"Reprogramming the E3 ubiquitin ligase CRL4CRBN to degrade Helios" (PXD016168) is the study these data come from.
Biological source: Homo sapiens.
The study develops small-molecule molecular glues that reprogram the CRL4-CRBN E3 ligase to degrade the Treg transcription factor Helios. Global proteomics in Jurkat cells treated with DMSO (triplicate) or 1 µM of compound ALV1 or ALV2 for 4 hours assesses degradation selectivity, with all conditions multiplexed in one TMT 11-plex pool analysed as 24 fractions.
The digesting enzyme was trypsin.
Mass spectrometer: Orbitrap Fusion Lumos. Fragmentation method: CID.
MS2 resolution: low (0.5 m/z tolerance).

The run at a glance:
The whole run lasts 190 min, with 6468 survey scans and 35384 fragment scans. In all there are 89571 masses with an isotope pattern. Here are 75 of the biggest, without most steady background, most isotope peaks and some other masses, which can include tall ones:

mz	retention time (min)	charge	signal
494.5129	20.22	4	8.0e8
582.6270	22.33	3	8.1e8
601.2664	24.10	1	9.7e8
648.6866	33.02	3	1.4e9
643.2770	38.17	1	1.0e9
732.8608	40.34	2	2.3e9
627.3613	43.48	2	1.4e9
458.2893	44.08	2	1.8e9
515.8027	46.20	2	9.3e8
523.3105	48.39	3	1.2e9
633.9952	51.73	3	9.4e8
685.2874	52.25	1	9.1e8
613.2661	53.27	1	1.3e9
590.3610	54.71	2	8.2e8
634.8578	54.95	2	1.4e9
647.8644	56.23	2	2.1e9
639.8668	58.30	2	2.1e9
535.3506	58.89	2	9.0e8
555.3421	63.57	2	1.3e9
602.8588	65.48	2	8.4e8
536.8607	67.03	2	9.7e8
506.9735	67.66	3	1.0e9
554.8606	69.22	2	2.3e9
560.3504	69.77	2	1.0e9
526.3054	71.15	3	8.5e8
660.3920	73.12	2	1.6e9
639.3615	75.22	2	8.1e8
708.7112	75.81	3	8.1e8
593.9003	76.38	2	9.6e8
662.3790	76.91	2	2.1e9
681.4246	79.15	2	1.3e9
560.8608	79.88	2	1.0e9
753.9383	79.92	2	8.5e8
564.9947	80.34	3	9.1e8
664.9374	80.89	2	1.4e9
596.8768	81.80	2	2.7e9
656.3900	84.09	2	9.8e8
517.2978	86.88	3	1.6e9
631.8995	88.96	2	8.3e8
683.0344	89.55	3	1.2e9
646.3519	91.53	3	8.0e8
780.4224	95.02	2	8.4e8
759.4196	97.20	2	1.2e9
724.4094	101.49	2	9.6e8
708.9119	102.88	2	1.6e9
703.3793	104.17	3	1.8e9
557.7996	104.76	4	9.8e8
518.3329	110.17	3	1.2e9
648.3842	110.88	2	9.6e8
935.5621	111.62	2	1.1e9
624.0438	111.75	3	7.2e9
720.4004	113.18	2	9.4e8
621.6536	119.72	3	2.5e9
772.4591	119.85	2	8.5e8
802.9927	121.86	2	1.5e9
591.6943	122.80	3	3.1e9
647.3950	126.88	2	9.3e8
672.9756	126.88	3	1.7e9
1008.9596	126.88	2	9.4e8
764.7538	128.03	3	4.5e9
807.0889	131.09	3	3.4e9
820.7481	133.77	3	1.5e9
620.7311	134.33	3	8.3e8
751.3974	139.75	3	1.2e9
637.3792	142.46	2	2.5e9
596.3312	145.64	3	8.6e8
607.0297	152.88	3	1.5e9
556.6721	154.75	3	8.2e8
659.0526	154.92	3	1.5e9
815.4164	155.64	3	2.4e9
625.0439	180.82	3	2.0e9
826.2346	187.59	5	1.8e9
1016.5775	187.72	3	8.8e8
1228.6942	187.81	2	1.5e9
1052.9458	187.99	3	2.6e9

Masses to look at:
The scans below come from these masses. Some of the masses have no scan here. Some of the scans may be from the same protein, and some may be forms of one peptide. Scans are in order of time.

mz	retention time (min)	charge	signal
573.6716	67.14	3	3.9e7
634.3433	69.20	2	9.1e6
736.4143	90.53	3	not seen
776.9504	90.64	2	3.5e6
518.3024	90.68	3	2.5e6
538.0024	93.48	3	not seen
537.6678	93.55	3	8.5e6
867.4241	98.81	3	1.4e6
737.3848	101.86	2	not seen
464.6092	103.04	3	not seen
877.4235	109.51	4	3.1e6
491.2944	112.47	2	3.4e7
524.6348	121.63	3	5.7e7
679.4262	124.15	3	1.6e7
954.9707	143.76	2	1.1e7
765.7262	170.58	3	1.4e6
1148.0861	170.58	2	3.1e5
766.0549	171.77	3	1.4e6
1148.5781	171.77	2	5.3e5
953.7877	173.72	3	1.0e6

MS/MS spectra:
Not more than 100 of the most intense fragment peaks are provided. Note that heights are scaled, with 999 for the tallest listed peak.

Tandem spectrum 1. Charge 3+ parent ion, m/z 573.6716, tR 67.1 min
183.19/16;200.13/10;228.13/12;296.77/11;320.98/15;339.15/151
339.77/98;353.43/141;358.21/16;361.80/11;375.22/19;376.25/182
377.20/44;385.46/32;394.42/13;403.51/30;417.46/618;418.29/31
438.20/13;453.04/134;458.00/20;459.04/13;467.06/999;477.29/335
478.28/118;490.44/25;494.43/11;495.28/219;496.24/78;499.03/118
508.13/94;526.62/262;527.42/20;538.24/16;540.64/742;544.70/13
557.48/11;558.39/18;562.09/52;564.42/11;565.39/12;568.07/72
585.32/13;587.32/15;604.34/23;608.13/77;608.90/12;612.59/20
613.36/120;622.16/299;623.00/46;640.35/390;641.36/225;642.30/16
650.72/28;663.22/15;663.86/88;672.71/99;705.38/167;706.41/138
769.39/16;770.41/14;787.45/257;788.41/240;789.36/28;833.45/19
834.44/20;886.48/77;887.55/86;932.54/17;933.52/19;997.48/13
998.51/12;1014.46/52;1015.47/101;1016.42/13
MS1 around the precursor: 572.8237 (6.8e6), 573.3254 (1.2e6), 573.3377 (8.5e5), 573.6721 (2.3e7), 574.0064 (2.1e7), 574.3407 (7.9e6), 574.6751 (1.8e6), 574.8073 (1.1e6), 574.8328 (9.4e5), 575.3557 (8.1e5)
Match: [TMT6plex]-QHPIQVFYTK[TMT6plex]
Chance of being right: 0.99
From: ATP-dependent RNA helicase DHX33 (DHX33, Q9H6R0)
Labelled peaks:
| m/z | ion |
|---|---|
| 353.43 | b4^2 |
| 376.25 | y1 |
| 377.20 | y1 iso1 |
| 417.46 | b5^2 |
| 467.06 | b6^2 |
| 477.29 | y2 |
| 495.28 | b2 |
| 496.24 | b2 iso1 |
| 508.13 | y6^2 |
| 540.64 | b7^2 |
| 622.16 | b8^2 |
| 640.35 | y3 |
| 663.86 | b9-NH3^2 or b9-H2O^2 |
| 705.38 | b4 |
| 787.45 | y4 |
| 886.48 | y5 |
| 1014.46 | y6 |

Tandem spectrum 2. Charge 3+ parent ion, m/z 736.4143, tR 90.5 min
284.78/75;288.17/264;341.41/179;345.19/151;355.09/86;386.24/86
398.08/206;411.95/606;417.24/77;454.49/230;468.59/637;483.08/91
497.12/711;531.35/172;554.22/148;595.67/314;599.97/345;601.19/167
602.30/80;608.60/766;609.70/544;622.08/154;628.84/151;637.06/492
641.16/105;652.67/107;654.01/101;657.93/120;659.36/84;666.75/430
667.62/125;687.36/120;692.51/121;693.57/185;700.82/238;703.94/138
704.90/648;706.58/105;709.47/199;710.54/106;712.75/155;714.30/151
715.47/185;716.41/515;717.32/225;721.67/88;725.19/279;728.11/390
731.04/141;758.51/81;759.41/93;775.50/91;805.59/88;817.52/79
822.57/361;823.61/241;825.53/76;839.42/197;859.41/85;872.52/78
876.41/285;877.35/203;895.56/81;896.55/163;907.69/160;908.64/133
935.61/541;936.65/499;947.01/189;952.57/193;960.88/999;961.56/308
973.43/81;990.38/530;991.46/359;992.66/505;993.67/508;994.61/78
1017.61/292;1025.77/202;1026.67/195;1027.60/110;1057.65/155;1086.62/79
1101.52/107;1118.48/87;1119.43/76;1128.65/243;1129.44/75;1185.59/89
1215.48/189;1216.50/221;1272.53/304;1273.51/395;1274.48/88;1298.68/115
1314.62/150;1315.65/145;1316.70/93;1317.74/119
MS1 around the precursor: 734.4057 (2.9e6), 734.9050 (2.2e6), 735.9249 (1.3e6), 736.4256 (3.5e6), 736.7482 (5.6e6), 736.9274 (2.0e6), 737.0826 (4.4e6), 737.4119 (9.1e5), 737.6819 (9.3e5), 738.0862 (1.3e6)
Match: [TMT6plex]-RPIILIGPQNC[Carbamidomethyl]GQNELR
Chance of being right: 0.99
From: Protein PALS1 (PALS1, Q8N3R9)
Labelled peaks:
| m/z | ion |
|---|---|
| 288.17 | y2 |
| 386.24 | b1 |
| 411.95 | b5^2 |
| 417.24 | y3 |
| 468.59 | b6^2 |
| 497.12 | b7^2 |
| 531.35 | y4 |
| 608.60 | y10^2 |
| 637.06 | y11^2 |
| 659.36 | y5 |
| 666.75 | b10^2 |
| 693.57 | y12^2 |
| 709.47 | b4 |
| 710.54 | b4 iso1 |
| 716.41 | y6 |
| 717.32 | y6 iso1 |
| 822.57 | b5 |
| 823.61 | b5 iso1 |
| 839.42 | b13^2 |
| 859.41 | y7-NH3 |
| 876.41 | y7 |
| 877.35 | y7 iso1 |
| 907.69 | a6 |
| 935.61 | b6 |
| 960.88 | b15^2 |
| 973.43 | y8-NH3 |
| 990.38 | y8 |
| 991.46 | y8 iso1 |
| 992.66 | b7 |
| 1118.48 | y9 |
| 1119.43 | y9 iso1 |
| 1215.48 | y10 |
| 1272.53 | y11 |

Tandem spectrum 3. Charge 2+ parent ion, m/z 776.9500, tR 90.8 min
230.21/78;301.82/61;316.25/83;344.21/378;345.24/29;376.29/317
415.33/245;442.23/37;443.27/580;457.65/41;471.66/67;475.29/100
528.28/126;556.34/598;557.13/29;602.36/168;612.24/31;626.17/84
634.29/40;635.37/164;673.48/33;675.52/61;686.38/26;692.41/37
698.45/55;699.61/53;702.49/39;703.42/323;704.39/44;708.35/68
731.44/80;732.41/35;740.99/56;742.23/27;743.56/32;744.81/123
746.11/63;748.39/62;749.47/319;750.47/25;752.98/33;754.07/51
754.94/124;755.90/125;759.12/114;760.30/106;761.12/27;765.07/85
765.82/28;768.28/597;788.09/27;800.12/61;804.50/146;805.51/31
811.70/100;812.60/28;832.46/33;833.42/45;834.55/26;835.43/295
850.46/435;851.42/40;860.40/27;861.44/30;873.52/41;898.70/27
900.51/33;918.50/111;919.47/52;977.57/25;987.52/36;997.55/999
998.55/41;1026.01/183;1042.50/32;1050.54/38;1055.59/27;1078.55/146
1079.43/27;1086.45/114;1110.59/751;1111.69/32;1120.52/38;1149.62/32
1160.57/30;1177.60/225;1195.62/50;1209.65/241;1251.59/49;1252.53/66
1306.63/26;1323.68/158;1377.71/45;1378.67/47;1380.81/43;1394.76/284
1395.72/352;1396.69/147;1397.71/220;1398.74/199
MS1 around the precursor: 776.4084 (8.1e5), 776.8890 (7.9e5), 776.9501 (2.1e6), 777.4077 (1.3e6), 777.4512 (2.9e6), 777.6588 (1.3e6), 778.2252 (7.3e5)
Match: [TMT6plex]-NVIFTNC[Carbamidomethyl]VK[TMT6plex]
Chance of being right: 0.99
From: Mitochondrial ribosome-associated GTPase 1 (MTG1, Q9BT17)
Labelled peaks:
| m/z | ion |
|---|---|
| 316.25 | a1 |
| 344.21 | b1 |
| 376.29 | y1 |
| 415.33 | a2 |
| 443.27 | b2 |
| 475.29 | y2 |
| 528.28 | a3 |
| 556.34 | b3 |
| 635.37 | y3 |
| 686.38 | b4-NH3 |
| 703.42 | b4 |
| 704.39 | b4 iso1 |
| 731.44 | y4-H2O |
| 749.47 | y4 |
| 750.47 | y4 iso1 |
| 768.28 | precursor-H2O^2 |
| 804.50 | b5 |
| 805.51 | b5 iso1 |
| 832.46 | y5-H2O |
| 833.42 | y5-NH3 |
| 834.55 | y5-NH3 iso1 |
| 850.46 | y5 |
| 851.42 | y5 iso1 |
| 900.51 | b6-H2O |
| 918.50 | b6 |
| 919.47 | b6 iso1 |
| 997.55 | y6 |
| 998.55 | y6 iso1 |
| 1050.54 | a7 |
| 1078.55 | b7 |
| 1079.43 | b7 iso1 |
| 1110.59 | y7 |
| 1111.69 | y7 iso1 |
| 1149.62 | a8 |
| 1160.57 | b8-NH3 |
| 1177.60 | b8 |
| 1209.65 | y8 |

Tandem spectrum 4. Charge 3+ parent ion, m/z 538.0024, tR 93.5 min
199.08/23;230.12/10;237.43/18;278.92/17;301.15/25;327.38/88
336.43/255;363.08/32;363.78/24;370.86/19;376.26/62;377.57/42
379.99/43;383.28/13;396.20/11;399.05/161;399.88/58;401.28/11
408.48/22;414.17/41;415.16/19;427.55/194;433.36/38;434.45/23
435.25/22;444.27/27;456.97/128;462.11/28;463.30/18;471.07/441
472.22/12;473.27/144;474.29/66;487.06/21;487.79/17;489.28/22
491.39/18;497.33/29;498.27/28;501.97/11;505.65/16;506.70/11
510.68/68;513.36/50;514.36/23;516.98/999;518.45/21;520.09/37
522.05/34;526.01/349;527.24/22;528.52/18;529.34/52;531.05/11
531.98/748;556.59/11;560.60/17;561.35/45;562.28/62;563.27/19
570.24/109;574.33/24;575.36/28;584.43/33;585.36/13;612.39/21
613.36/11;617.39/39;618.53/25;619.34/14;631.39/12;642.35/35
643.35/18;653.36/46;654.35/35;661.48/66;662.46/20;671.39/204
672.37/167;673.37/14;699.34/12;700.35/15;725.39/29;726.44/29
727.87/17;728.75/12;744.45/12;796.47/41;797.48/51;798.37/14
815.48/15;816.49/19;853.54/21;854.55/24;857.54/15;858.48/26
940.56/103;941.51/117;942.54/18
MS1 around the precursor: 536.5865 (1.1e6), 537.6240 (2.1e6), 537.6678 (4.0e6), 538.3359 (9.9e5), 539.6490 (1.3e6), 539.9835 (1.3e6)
Match: [TMT6plex]-TPLALAGSPTPK[TMT6plex] selected as M+1
Chance of being right: 0.98
From: Protein Wiz (WIZ, O95785)
Labelled peaks:
| m/z | ion |
|---|---|
| 336.43 | y4^2 |
| 376.26 | y1 |
| 399.05 | b6^2 |
| 427.55 | b7^2 |
| 471.07 | b8^2 |
| 473.27 | y2 |
| 513.36 | a3 |
| 531.98 | precursor-H2O^3 |
| 570.24 | b10^2 |
| 574.33 | y3 |
| 612.39 | b4 |
| 613.36 | b4 iso1 |
| 653.36 | y4-H2O |
| 671.39 | y4 |
| 725.39 | b5 |
| 796.47 | b6 |
| 853.54 | b7 |
| 940.56 | b8 |

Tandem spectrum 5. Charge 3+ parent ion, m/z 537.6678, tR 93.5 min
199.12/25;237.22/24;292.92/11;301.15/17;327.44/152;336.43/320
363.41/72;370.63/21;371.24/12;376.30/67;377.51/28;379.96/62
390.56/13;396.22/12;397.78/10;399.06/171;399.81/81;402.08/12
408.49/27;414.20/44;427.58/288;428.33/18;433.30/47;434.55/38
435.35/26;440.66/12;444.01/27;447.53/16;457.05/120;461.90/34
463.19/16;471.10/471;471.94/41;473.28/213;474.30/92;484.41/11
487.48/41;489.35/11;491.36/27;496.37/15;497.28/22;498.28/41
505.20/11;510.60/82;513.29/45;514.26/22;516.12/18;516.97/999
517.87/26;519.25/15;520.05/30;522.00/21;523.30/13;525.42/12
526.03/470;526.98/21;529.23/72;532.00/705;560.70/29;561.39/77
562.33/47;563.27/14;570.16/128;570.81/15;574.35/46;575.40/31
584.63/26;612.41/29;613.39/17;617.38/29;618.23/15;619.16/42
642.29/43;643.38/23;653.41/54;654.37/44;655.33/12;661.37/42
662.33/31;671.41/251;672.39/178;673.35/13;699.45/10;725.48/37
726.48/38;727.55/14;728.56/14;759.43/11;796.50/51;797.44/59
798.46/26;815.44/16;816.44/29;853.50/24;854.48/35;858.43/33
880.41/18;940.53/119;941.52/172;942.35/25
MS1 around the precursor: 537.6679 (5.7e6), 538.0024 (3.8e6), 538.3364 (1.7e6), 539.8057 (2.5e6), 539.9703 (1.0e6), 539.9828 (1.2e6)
Match: [TMT6plex]-TPLALAGSPTPK[TMT6plex]
Chance of being right: 0.98
From: Protein Wiz (WIZ, O95785)
Labelled peaks:
| m/z | ion |
|---|---|
| 336.43 | y4^2 |
| 376.30 | y1 |
| 399.06 | b6^2 |
| 427.58 | b7^2 |
| 471.10 | b8^2 |
| 473.28 | y2 |
| 474.30 | y2 iso1 |
| 510.60 | b9-H2O^2 |
| 513.29 | a3 |
| 532.00 | precursor-H2O^3 |
| 570.16 | b10^2 |
| 574.35 | y3 |
| 612.41 | b4 |
| 653.41 | y4-H2O |
| 671.41 | y4 |
| 725.48 | b5 |
| 796.50 | b6 |
| 853.50 | b7 |
| 940.53 | b8 |

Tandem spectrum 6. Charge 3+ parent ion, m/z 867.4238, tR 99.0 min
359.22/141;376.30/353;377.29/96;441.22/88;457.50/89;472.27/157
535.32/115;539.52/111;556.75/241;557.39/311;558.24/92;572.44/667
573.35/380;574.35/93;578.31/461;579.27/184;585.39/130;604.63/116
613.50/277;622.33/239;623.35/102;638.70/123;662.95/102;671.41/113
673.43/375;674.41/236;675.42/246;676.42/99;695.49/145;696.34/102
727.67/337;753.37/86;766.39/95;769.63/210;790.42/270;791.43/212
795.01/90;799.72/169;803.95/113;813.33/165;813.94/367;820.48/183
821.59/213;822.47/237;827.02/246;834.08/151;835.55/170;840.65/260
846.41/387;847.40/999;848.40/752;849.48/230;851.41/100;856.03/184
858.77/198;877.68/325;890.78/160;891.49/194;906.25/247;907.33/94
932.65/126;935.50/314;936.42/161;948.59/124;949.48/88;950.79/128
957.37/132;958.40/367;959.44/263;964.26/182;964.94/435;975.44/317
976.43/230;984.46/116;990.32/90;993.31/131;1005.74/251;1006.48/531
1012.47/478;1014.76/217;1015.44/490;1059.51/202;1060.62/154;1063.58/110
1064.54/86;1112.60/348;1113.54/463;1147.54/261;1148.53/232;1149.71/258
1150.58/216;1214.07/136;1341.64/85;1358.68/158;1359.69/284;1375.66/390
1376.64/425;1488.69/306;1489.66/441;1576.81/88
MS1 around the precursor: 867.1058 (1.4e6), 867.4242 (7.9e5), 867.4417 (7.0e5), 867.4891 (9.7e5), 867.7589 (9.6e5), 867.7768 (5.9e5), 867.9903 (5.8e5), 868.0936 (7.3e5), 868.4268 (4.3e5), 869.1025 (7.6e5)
Match: [TMT6plex]-SAFSPESPDLDLHQGPDFQGAR
Chance of being right: 0.99
From: Protein-glucosylgalactosylhydroxylysine glucosidase (PGGHG, Q32M88)
Labelled peaks:
| m/z | ion |
|---|---|
| 535.32 | b3 |
| 556.75 | y10^2 |
| 578.31 | y5 |
| 579.27 | y5 iso1 |
| 613.50 | y11^2 |
| 622.33 | b4 |
| 623.35 | b4 iso1 |
| 727.67 | y13^2 |
| 790.42 | y7 |
| 813.33 | b13^2 |
| 820.48 | a6 |
| 847.40 | y8 |
| 877.68 | b14^2 |
| 906.25 | b15^2 |
| 935.50 | b7 |
| 936.42 | b7 iso1 |
| 958.40 | y9-NH3 |
| 959.44 | y9-NH3 iso1 |
| 975.44 | y9 |
| 976.43 | y9 iso1 |
| 1012.47 | b17^2 |
| 1112.60 | y10 |
| 1147.54 | b9 |
| 1148.53 | b9 iso1 |
| 1149.71 | b19^2 |
| 1214.07 | b21^2 |
| 1375.66 | b11 |
| 1488.69 | b12 |

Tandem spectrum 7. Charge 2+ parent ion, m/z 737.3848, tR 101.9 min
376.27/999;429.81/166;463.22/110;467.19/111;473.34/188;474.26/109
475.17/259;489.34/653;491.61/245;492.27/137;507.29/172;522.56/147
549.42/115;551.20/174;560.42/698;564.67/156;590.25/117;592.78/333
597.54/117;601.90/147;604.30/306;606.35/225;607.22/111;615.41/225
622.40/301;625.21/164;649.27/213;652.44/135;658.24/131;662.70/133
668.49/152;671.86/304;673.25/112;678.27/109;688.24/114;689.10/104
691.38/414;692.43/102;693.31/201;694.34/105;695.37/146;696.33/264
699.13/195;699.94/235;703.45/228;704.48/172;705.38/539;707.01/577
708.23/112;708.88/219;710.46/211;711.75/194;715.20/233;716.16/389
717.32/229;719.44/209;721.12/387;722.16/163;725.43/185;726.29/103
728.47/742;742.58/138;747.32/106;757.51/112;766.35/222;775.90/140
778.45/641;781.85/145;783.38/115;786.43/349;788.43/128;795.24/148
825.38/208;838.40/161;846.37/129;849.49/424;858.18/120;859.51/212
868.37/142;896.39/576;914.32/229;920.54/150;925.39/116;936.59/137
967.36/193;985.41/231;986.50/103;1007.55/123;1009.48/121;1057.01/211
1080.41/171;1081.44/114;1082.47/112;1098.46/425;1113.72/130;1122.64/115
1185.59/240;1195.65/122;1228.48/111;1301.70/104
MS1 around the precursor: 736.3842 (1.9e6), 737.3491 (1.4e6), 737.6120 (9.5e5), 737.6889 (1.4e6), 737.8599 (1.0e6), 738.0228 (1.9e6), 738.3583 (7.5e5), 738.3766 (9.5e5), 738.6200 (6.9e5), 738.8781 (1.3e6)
Match: FFGDSAASMAIK[TMT6plex]
Chance of being right: 0.99
From: Hypoxia up-regulated protein 1 (HYOU1, Q9Y4L1)
Labelled peaks:
| m/z | ion |
|---|---|
| 376.27 | y1 |
| 467.19 | b4 |
| 489.34 | y2 |
| 560.42 | y3 |
| 625.21 | b6 |
| 678.27 | b7-H2O |
| 691.38 | y4 |
| 692.43 | y4 iso1 |
| 696.33 | b7 |
| 728.47 | precursor-H2O^2 |
| 778.45 | y5 |
| 783.38 | b8 |
| 849.49 | y6 |
| 896.39 | b9-H2O |
| 914.32 | b9 |
| 920.54 | y7 |
| 967.36 | b10-H2O |
| 985.41 | b10 |
| 986.50 | b10 iso1 |
| 1007.55 | y8 |
| 1098.46 | b11 |
| 1122.64 | y9 |

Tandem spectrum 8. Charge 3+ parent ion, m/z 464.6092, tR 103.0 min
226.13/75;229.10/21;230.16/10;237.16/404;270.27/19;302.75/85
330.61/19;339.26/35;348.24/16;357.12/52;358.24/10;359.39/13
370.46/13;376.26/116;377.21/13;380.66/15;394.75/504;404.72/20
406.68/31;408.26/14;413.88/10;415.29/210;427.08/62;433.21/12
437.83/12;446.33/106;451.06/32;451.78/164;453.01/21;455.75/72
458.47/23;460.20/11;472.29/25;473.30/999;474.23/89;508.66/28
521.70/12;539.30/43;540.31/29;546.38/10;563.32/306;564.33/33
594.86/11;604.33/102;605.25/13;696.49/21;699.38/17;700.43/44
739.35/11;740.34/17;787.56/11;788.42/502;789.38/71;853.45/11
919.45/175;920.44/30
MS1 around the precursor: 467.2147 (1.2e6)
Match: [TMT6plex]-SFVPQMPK[TMT6plex]
Chance of being right: 0.95
From: Kinesin-like protein KIF13B (KIF13B, Q9NQT8)
Labelled peaks:
| m/z | ion |
|---|---|
| 237.16 | y2^2 |
| 302.75 | y3^2 |
| 376.26 | y1 |
| 377.21 | y1 iso1 |
| 394.75 | b5^2 |
| 415.29 | y5^2 |
| 446.33 | b2-H2O |
| 473.30 | y2 |
| 474.23 | y2 iso1 |
| 508.66 | b7^2 |
| 563.32 | b3 |
| 564.33 | b3 iso1 |
| 604.33 | y3 |
| 605.25 | y3 iso1 |
| 788.42 | b5 |
| 789.38 | b5 iso1 |
| 919.45 | b6 |
| 920.44 | b6 iso1 |

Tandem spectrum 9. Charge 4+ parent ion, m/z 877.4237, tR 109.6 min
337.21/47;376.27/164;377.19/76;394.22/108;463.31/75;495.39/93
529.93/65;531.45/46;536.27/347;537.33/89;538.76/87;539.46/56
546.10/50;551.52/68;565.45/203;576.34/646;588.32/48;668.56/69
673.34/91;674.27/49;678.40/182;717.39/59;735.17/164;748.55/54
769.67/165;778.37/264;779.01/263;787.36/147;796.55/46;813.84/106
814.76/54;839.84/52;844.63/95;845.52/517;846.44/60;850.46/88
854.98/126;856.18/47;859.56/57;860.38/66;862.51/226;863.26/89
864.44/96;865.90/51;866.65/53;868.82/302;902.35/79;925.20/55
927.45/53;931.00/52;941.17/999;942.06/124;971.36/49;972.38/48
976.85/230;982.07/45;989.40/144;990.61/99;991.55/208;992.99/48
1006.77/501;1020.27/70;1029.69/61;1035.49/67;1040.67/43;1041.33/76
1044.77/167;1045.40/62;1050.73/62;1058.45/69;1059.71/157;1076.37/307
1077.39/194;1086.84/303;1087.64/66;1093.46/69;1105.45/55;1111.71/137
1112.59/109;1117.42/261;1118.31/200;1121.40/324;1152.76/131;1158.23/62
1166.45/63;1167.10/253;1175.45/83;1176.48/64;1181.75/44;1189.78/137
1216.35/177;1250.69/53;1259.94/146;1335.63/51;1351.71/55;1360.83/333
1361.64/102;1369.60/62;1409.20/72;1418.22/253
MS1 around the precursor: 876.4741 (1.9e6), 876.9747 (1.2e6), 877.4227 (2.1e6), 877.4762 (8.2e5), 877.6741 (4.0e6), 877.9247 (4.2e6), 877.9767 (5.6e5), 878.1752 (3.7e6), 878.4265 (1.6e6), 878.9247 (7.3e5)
Match: [TMT6plex]-TSLWQQRPELSPVEMC[Carbamidomethyl]C[Carbamidomethyl]VSSDNHC[Carbamidomethyl]K[TMT6plex]
Chance of being right: 0.99
From: E3 ubiquitin-protein ligase E3D (UBE3D, Q7Z6J8)
Labelled peaks:
| m/z | ion |
|---|---|
| 376.27 | y1 |
| 394.22 | y4^2 |
| 495.39 | y6^2 |
| 531.45 | b3 |
| 536.27 | y2 |
| 537.33 | y2 iso1 |
| 538.76 | y7^2 |
| 565.45 | b7^2 |
| 673.34 | y3 |
| 674.27 | y3 iso1 |
| 678.40 | b9^2 |
| 717.39 | b4 |
| 735.17 | b10^2 |
| 778.37 | b11^2 |
| 787.36 | y4 |
| 813.84 | y11^2 |
| 845.52 | b5 or y19^3 |
| 902.35 | y5 |
| 941.17 | b14^2 |
| 971.36 | y6-H2O |
| 976.85 | y14^2 |
| 989.40 | y6 |
| 1006.77 | b15^2 |
| 1044.77 | b24^3 |
| 1058.45 | y7-H2O |
| 1059.71 | y24^3 |
| 1076.37 | y7 or y16^2 |
| 1086.84 | b16^2 |
| 1111.71 | b7-H2O |
| 1175.45 | y8 |
| 1176.48 | y8 iso1 |
| 1189.78 | y18^2 |
| 1216.35 | b18^2 |
| 1259.94 | b19^2 |
| 1335.63 | y9 |
| 1360.83 | b21^2 |

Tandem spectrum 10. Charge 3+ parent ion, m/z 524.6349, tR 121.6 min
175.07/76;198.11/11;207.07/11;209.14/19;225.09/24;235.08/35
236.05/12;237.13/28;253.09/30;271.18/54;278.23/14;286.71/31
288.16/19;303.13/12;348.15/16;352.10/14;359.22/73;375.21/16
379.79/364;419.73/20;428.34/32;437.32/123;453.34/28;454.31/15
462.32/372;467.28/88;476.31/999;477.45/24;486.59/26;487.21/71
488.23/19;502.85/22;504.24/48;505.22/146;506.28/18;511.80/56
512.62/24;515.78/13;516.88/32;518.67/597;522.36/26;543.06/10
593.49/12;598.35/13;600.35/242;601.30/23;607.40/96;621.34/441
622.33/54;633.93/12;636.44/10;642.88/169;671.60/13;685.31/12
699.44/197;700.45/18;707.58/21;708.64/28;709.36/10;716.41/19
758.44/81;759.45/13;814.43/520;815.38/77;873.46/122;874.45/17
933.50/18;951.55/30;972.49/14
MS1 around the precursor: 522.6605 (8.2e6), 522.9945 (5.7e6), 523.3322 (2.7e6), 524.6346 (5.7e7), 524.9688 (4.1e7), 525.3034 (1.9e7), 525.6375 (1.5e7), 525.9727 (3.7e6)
Match: [TMT6plex]-AWLVDHVYAIR
Chance of being right: 0.99
From: Serine/threonine-protein phosphatase 2A 65 kDa regulatory subunit A alpha isoform (PPP2R1A, P30153) (or a close relative)
Labelled peaks:
| m/z | ion |
|---|---|
| 175.07 | y1 |
| 271.18 | y2-NH3 |
| 359.22 | y3 |
| 379.79 | y6^2 |
| 428.34 | y7-H2O^2 |
| 437.32 | y7^2 |
| 467.28 | b6-H2O^2 |
| 476.31 | b6^2 |
| 504.24 | y4-H2O |
| 505.22 | y4-NH3 |
| 506.28 | y4-NH3 iso1 |
| 516.88 | b7-H2O^2 |
| 518.67 | precursor-H2O^3 |
| 522.36 | y4 |
| 600.35 | b3 |
| 601.30 | b3 iso1 |
| 607.40 | b8^2 |
| 621.34 | y5 |
| 622.33 | y5 iso1 |
| 642.88 | b9^2 |
| 699.44 | b4 |
| 700.45 | b4 iso1 |
| 758.44 | y6 |
| 759.45 | y6 iso1 |
| 814.43 | b5 |
| 815.38 | b5 iso1 |
| 873.46 | y7 |
| 874.45 | y7 iso1 |
| 951.55 | b6 |

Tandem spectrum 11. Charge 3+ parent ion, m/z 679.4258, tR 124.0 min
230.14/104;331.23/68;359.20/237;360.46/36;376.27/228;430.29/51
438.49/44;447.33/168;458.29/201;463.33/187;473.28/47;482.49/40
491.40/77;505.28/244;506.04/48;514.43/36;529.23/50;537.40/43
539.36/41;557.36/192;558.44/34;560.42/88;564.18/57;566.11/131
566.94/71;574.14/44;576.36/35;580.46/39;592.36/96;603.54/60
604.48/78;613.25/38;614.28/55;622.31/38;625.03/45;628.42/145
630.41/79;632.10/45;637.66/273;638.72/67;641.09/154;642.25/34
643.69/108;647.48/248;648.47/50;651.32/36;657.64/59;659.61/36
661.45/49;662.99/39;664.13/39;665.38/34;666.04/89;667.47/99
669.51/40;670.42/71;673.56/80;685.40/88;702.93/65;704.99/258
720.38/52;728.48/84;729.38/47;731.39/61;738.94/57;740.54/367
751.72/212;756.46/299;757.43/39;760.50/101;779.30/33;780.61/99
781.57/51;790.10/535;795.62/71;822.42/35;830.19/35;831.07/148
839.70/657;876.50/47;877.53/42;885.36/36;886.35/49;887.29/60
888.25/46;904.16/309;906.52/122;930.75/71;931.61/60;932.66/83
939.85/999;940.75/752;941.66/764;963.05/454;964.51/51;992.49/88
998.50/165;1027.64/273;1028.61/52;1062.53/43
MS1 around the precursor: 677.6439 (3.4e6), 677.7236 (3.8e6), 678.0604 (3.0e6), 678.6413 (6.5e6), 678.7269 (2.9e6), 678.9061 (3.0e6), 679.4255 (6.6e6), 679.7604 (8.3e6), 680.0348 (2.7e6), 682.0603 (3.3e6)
Match: [TMT6plex]-EVVAGAPRPGLLSLAK[TMT6plex]
Chance of being right: 0.99
From: Protein Wiz (WIZ, O95785)
Labelled peaks:
| m/z | ion |
|---|---|
| 331.23 | a1 |
| 359.20 | b1 |
| 376.27 | y1 |
| 447.33 | y2 |
| 458.29 | b2 |
| 505.28 | b8^2 |
| 514.43 | y8^2 |
| 539.36 | b3-H2O |
| 557.36 | b3 |
| 558.44 | b3 iso1 |
| 560.42 | y3 |
| 592.36 | y9^2 |
| 628.42 | b4 |
| 641.09 | y10^2 |
| 647.48 | y4 |
| 648.47 | y4 iso1 |
| 667.47 | b5-H2O or y11-H2O^2 |
| 673.56 | precursor-H2O^3 |
| 685.40 | b5 |
| 704.99 | y12^2 |
| 728.48 | a6 |
| 738.94 | b13^2 |
| 740.54 | y13^2 |
| 756.46 | b6 |
| 757.43 | b6 iso1 |
| 760.50 | y5 |
| 790.10 | y14^2 |
| 839.70 | y15^2 |
| 1027.64 | y8 |
| 1028.61 | y8 iso1 |

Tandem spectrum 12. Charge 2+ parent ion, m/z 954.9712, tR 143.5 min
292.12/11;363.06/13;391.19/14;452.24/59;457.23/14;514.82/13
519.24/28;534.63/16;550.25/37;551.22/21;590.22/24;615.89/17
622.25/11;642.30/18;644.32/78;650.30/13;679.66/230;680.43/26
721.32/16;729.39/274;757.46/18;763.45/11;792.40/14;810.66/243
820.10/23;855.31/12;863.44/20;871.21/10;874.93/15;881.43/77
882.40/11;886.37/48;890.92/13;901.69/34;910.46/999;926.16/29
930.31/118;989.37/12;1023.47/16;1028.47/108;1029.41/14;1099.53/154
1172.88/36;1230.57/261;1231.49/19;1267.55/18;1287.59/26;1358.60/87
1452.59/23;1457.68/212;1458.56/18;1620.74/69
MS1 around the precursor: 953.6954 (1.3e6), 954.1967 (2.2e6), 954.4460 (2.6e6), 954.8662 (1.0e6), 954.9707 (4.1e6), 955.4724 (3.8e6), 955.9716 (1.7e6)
Match: [TMT6plex]-NINADEAAAMGAVYQAA
Chance of being right: 0.99
From: Hypoxia up-regulated protein 1 (HYOU1, Q9Y4L1)
Labelled peaks:
| m/z | ion |
|---|---|
| 452.24 | y4 |
| 457.23 | b2 |
| 551.22 | y5 |
| 622.25 | y6 |
| 642.30 | b4 |
| 729.39 | a5 |
| 881.43 | y9 |
| 882.40 | y9 iso1 |
| 886.37 | b6 |
| 910.46 | b16^2 |
| 1028.47 | b8 |
| 1029.41 | b8 iso1 |
| 1099.53 | b9 |
| 1230.57 | b10 |
| 1231.49 | b10 iso1 |
| 1287.59 | b11 |
| 1358.60 | b12 |
| 1452.59 | y15 |
| 1457.68 | b13 |
| 1458.56 | b13 iso1 |
| 1620.74 | b14 |

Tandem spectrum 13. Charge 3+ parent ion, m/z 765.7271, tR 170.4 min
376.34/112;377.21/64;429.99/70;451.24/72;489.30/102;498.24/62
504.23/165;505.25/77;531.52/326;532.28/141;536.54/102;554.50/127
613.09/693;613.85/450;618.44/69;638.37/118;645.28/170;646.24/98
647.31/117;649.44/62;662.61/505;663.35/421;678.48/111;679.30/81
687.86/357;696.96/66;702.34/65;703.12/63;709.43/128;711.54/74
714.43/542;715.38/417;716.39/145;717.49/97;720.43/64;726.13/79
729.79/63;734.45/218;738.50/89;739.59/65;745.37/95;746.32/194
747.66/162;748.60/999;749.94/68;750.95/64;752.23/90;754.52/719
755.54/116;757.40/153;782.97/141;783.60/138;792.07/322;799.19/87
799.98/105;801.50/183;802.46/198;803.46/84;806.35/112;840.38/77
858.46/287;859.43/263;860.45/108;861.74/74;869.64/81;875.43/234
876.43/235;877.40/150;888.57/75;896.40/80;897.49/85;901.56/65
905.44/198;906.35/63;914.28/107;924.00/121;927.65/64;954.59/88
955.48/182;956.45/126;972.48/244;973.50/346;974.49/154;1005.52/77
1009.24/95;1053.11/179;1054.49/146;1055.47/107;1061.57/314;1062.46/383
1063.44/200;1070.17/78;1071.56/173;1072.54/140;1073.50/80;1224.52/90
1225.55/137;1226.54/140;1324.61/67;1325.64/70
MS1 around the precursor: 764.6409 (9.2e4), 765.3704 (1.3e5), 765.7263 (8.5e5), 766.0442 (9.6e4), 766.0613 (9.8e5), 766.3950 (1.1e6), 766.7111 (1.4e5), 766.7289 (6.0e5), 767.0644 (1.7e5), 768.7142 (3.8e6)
Match: [TMT6plex]-QMGVTEWYVNGSPIDTLR
Chance of being right: 0.99
From: Protein Wiz (WIZ, O95785)
Labelled peaks:
| m/z | ion |
|---|---|
| 489.30 | b2 |
| 504.23 | y4 |
| 536.54 | y10^2 |
| 645.28 | b4 |
| 662.61 | b9^2 |
| 714.43 | y6 |
| 746.32 | b5 |
| 801.50 | y7 |
| 858.46 | y8 |
| 875.43 | b6 or y15^2 |
| 896.40 | b14^2 |
| 955.48 | y9-NH3 |
| 956.45 | y9-NH3 iso1 |
| 972.48 | y9 |
| 1061.57 | b7 |
| 1071.56 | y10 |
| 1072.54 | y10 iso1 |
| 1224.52 | b8 |

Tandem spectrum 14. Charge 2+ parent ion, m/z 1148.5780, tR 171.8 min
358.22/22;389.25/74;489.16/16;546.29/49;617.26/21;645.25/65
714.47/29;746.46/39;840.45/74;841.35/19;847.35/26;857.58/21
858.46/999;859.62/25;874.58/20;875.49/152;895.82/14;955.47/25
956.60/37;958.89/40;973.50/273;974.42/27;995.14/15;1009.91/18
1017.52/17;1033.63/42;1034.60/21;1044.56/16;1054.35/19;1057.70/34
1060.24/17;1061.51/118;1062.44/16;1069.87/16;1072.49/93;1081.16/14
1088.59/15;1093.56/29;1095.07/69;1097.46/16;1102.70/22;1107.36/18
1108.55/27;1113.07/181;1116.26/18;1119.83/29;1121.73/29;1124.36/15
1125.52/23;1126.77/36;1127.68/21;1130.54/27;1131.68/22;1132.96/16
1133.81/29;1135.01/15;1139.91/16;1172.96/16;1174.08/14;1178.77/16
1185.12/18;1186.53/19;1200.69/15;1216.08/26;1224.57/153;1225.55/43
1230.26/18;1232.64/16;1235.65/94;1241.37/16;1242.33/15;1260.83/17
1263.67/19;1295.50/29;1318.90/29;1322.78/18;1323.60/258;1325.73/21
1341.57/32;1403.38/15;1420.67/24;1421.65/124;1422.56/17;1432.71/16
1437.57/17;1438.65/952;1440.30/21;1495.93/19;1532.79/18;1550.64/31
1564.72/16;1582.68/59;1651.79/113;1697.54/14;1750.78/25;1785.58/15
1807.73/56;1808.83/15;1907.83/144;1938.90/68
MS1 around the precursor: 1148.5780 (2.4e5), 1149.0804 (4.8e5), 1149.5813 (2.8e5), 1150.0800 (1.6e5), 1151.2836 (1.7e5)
Compared with scan 13, the neutral mass is about 0.98 Da heavier. Recurring here: that scan's b4, b5, b7, b8, y6 and y8.
Match: [TMT6plex]-QMGVTEWYVN[Deamidated]GSPIDTLR
Chance of being right: 0.98
From: Protein Wiz (WIZ, O95785)
Labelled peaks:
| m/z | ion |
|---|---|
| 358.22 | b1 |
| 389.25 | y3 |
| 546.29 | b3 |
| 645.25 | b4 |
| 714.47 | y6 |
| 746.46 | b5 |
| 840.45 | y8-H2O |
| 847.35 | a6 |
| 858.46 | y8 |
| 859.62 | y8 iso1 |
| 875.49 | b6 |
| 955.47 | y9-H2O |
| 973.50 | y9 |
| 974.42 | y9 iso1 |
| 1033.63 | a7 |
| 1061.51 | b7 |
| 1062.44 | b7 iso1 |
| 1072.49 | y10 |
| 1224.57 | b8 |
| 1225.55 | b8 iso1 |
| 1235.65 | y11 |
| 1323.60 | b9 |
| 1420.67 | b10-H2O |
| 1421.65 | y12 |
| 1422.56 | y12 iso1 |
| 1438.65 | b10 |
| 1550.64 | y13 |
| 1582.68 | b12 |
| 1651.79 | y14 |
| 1750.78 | y15 |
| 1807.73 | y16 |
| 1808.83 | y16 iso1 |
| 1907.83 | b15 |
| 1938.90 | y17 |

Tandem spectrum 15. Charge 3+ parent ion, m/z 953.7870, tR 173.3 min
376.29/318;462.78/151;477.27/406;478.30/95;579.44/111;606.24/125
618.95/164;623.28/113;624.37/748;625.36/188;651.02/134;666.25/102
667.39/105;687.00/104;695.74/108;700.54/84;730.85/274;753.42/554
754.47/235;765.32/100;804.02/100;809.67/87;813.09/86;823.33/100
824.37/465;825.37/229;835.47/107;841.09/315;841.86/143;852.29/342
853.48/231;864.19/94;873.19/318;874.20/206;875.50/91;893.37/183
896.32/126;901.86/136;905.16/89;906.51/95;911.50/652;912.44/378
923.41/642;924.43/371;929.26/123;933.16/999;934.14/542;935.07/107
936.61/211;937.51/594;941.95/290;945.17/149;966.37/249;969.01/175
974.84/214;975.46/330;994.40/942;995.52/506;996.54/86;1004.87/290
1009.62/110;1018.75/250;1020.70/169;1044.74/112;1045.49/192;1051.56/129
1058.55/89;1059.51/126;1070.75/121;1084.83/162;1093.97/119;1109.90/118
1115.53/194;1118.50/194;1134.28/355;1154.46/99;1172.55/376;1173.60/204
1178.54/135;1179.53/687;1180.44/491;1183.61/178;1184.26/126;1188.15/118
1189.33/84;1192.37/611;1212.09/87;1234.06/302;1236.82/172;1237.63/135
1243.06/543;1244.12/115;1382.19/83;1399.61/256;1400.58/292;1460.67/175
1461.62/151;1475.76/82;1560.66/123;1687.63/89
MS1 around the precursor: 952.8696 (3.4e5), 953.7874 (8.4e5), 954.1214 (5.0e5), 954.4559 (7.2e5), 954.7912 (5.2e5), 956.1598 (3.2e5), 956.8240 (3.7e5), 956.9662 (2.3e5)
Match: [TMT6plex]-SDFSWAAGQGYC[Carbamidomethyl]QGGFSAEFTK[TMT6plex]
Chance of being right: 0.99
From: Integrin alpha-5 (ITGA5, P08648)
Labelled peaks:
| m/z | ion |
|---|---|
| 376.29 | y1 |
| 477.27 | y2 |
| 478.30 | y2 iso1 |
| 624.37 | y3 |
| 625.36 | y3 iso1 |
| 651.02 | y10^2 |
| 666.25 | b4 |
| 700.54 | b11^2 |
| 730.85 | y11^2 |
| 753.42 | y4 |
| 754.47 | y4 iso1 |
| 824.37 | y5 |
| 825.37 | y5 iso1 |
| 835.47 | b13-H2O^2 |
| 841.09 | y13^2 |
| 852.29 | b5 |
| 853.48 | b5 iso1 |
| 873.19 | b14^2 |
| 901.86 | b15^2 |
| 905.16 | y14^2 |
| 911.50 | y6 |
| 912.44 | y6 iso1 |
| 923.41 | b6 |
| 924.43 | b6 iso1 |
| 933.16 | y15^2 |
| 969.01 | y16^2 |
| 974.84 | b16^2 |
| 994.40 | b7 |
| 995.52 | b7 iso1 |
| 1018.75 | b17^2 |
| 1051.56 | b8 |
| 1058.55 | y7 |
| 1115.53 | y8 |
| 1118.50 | b19^2 |
| 1172.55 | y9 |
| 1173.60 | y9 iso1 |
| 1179.53 | b9 |
| 1180.44 | b9 iso1 |
| 1192.37 | b20^2 |
| 1399.61 | b11 |
| 1460.67 | y11 |
| 1461.62 | y11 iso1 |
| 1687.63 | b13 |

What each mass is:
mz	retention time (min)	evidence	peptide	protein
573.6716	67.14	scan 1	[TMT6plex]-QHPIQVFYTK[TMT6plex]	DHX33
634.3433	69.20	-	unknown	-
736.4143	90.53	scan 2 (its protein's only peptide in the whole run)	[TMT6plex]-RPIILIGPQNC[Carbamidomethyl]GQNELR	PALS1 (rests on one peptide)
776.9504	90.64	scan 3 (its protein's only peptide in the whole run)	[TMT6plex]-NVIFTNC[Carbamidomethyl]VK[TMT6plex]	MTG1 (rests on one peptide)
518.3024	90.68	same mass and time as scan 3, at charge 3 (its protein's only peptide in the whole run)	[TMT6plex]-NVIFTNC[Carbamidomethyl]VK[TMT6plex]	MTG1 (rests on one peptide)
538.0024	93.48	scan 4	[TMT6plex]-TPLALAGSPTPK[TMT6plex] selected as M+1	WIZ
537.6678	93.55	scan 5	[TMT6plex]-TPLALAGSPTPK[TMT6plex]	WIZ
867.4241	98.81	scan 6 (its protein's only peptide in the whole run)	[TMT6plex]-SAFSPESPDLDLHQGPDFQGAR	PGGHG (rests on one peptide)
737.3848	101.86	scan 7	FFGDSAASMAIK[TMT6plex]	HYOU1
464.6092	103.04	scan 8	[TMT6plex]-SFVPQMPK[TMT6plex]	KIF13B
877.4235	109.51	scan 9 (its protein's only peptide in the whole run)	[TMT6plex]-TSLWQQRPELSPVEMC[Carbamidomethyl]C[Carbamidomethyl]VSSDNHC[Carbamidomethyl]K[TMT6plex]	UBE3D (rests on one peptide)
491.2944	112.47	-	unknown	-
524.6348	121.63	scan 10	[TMT6plex]-AWLVDHVYAIR	PPP2R1A (or a close relative)
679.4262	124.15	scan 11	[TMT6plex]-EVVAGAPRPGLLSLAK[TMT6plex]	WIZ
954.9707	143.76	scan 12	[TMT6plex]-NINADEAAAMGAVYQAA	HYOU1
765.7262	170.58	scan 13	[TMT6plex]-QMGVTEWYVNGSPIDTLR	WIZ
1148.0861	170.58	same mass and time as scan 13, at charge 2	[TMT6plex]-QMGVTEWYVNGSPIDTLR	WIZ
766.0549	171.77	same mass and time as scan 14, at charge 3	[TMT6plex]-QMGVTEWYVN[Deamidated]GSPIDTLR	WIZ
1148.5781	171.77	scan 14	[TMT6plex]-QMGVTEWYVN[Deamidated]GSPIDTLR	WIZ
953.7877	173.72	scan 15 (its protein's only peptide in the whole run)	[TMT6plex]-SDFSWAAGQGYC[Carbamidomethyl]QGGFSAEFTK[TMT6plex]	ITGA5 (rests on one peptide)

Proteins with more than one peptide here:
- Scans 4, 5, 11, 13 and 14: 3 peptides of Protein Wiz (WIZ, O95785). These scans cover residues 940-955, 989-1000 and 1068-1085 of its 1651 residues.
- Scans 7 and 12: 2 peptides of Hypoxia up-regulated protein 1 (HYOU1, Q9Y4L1). These scans cover residues 80-91 and 408-424 of its 999 residues.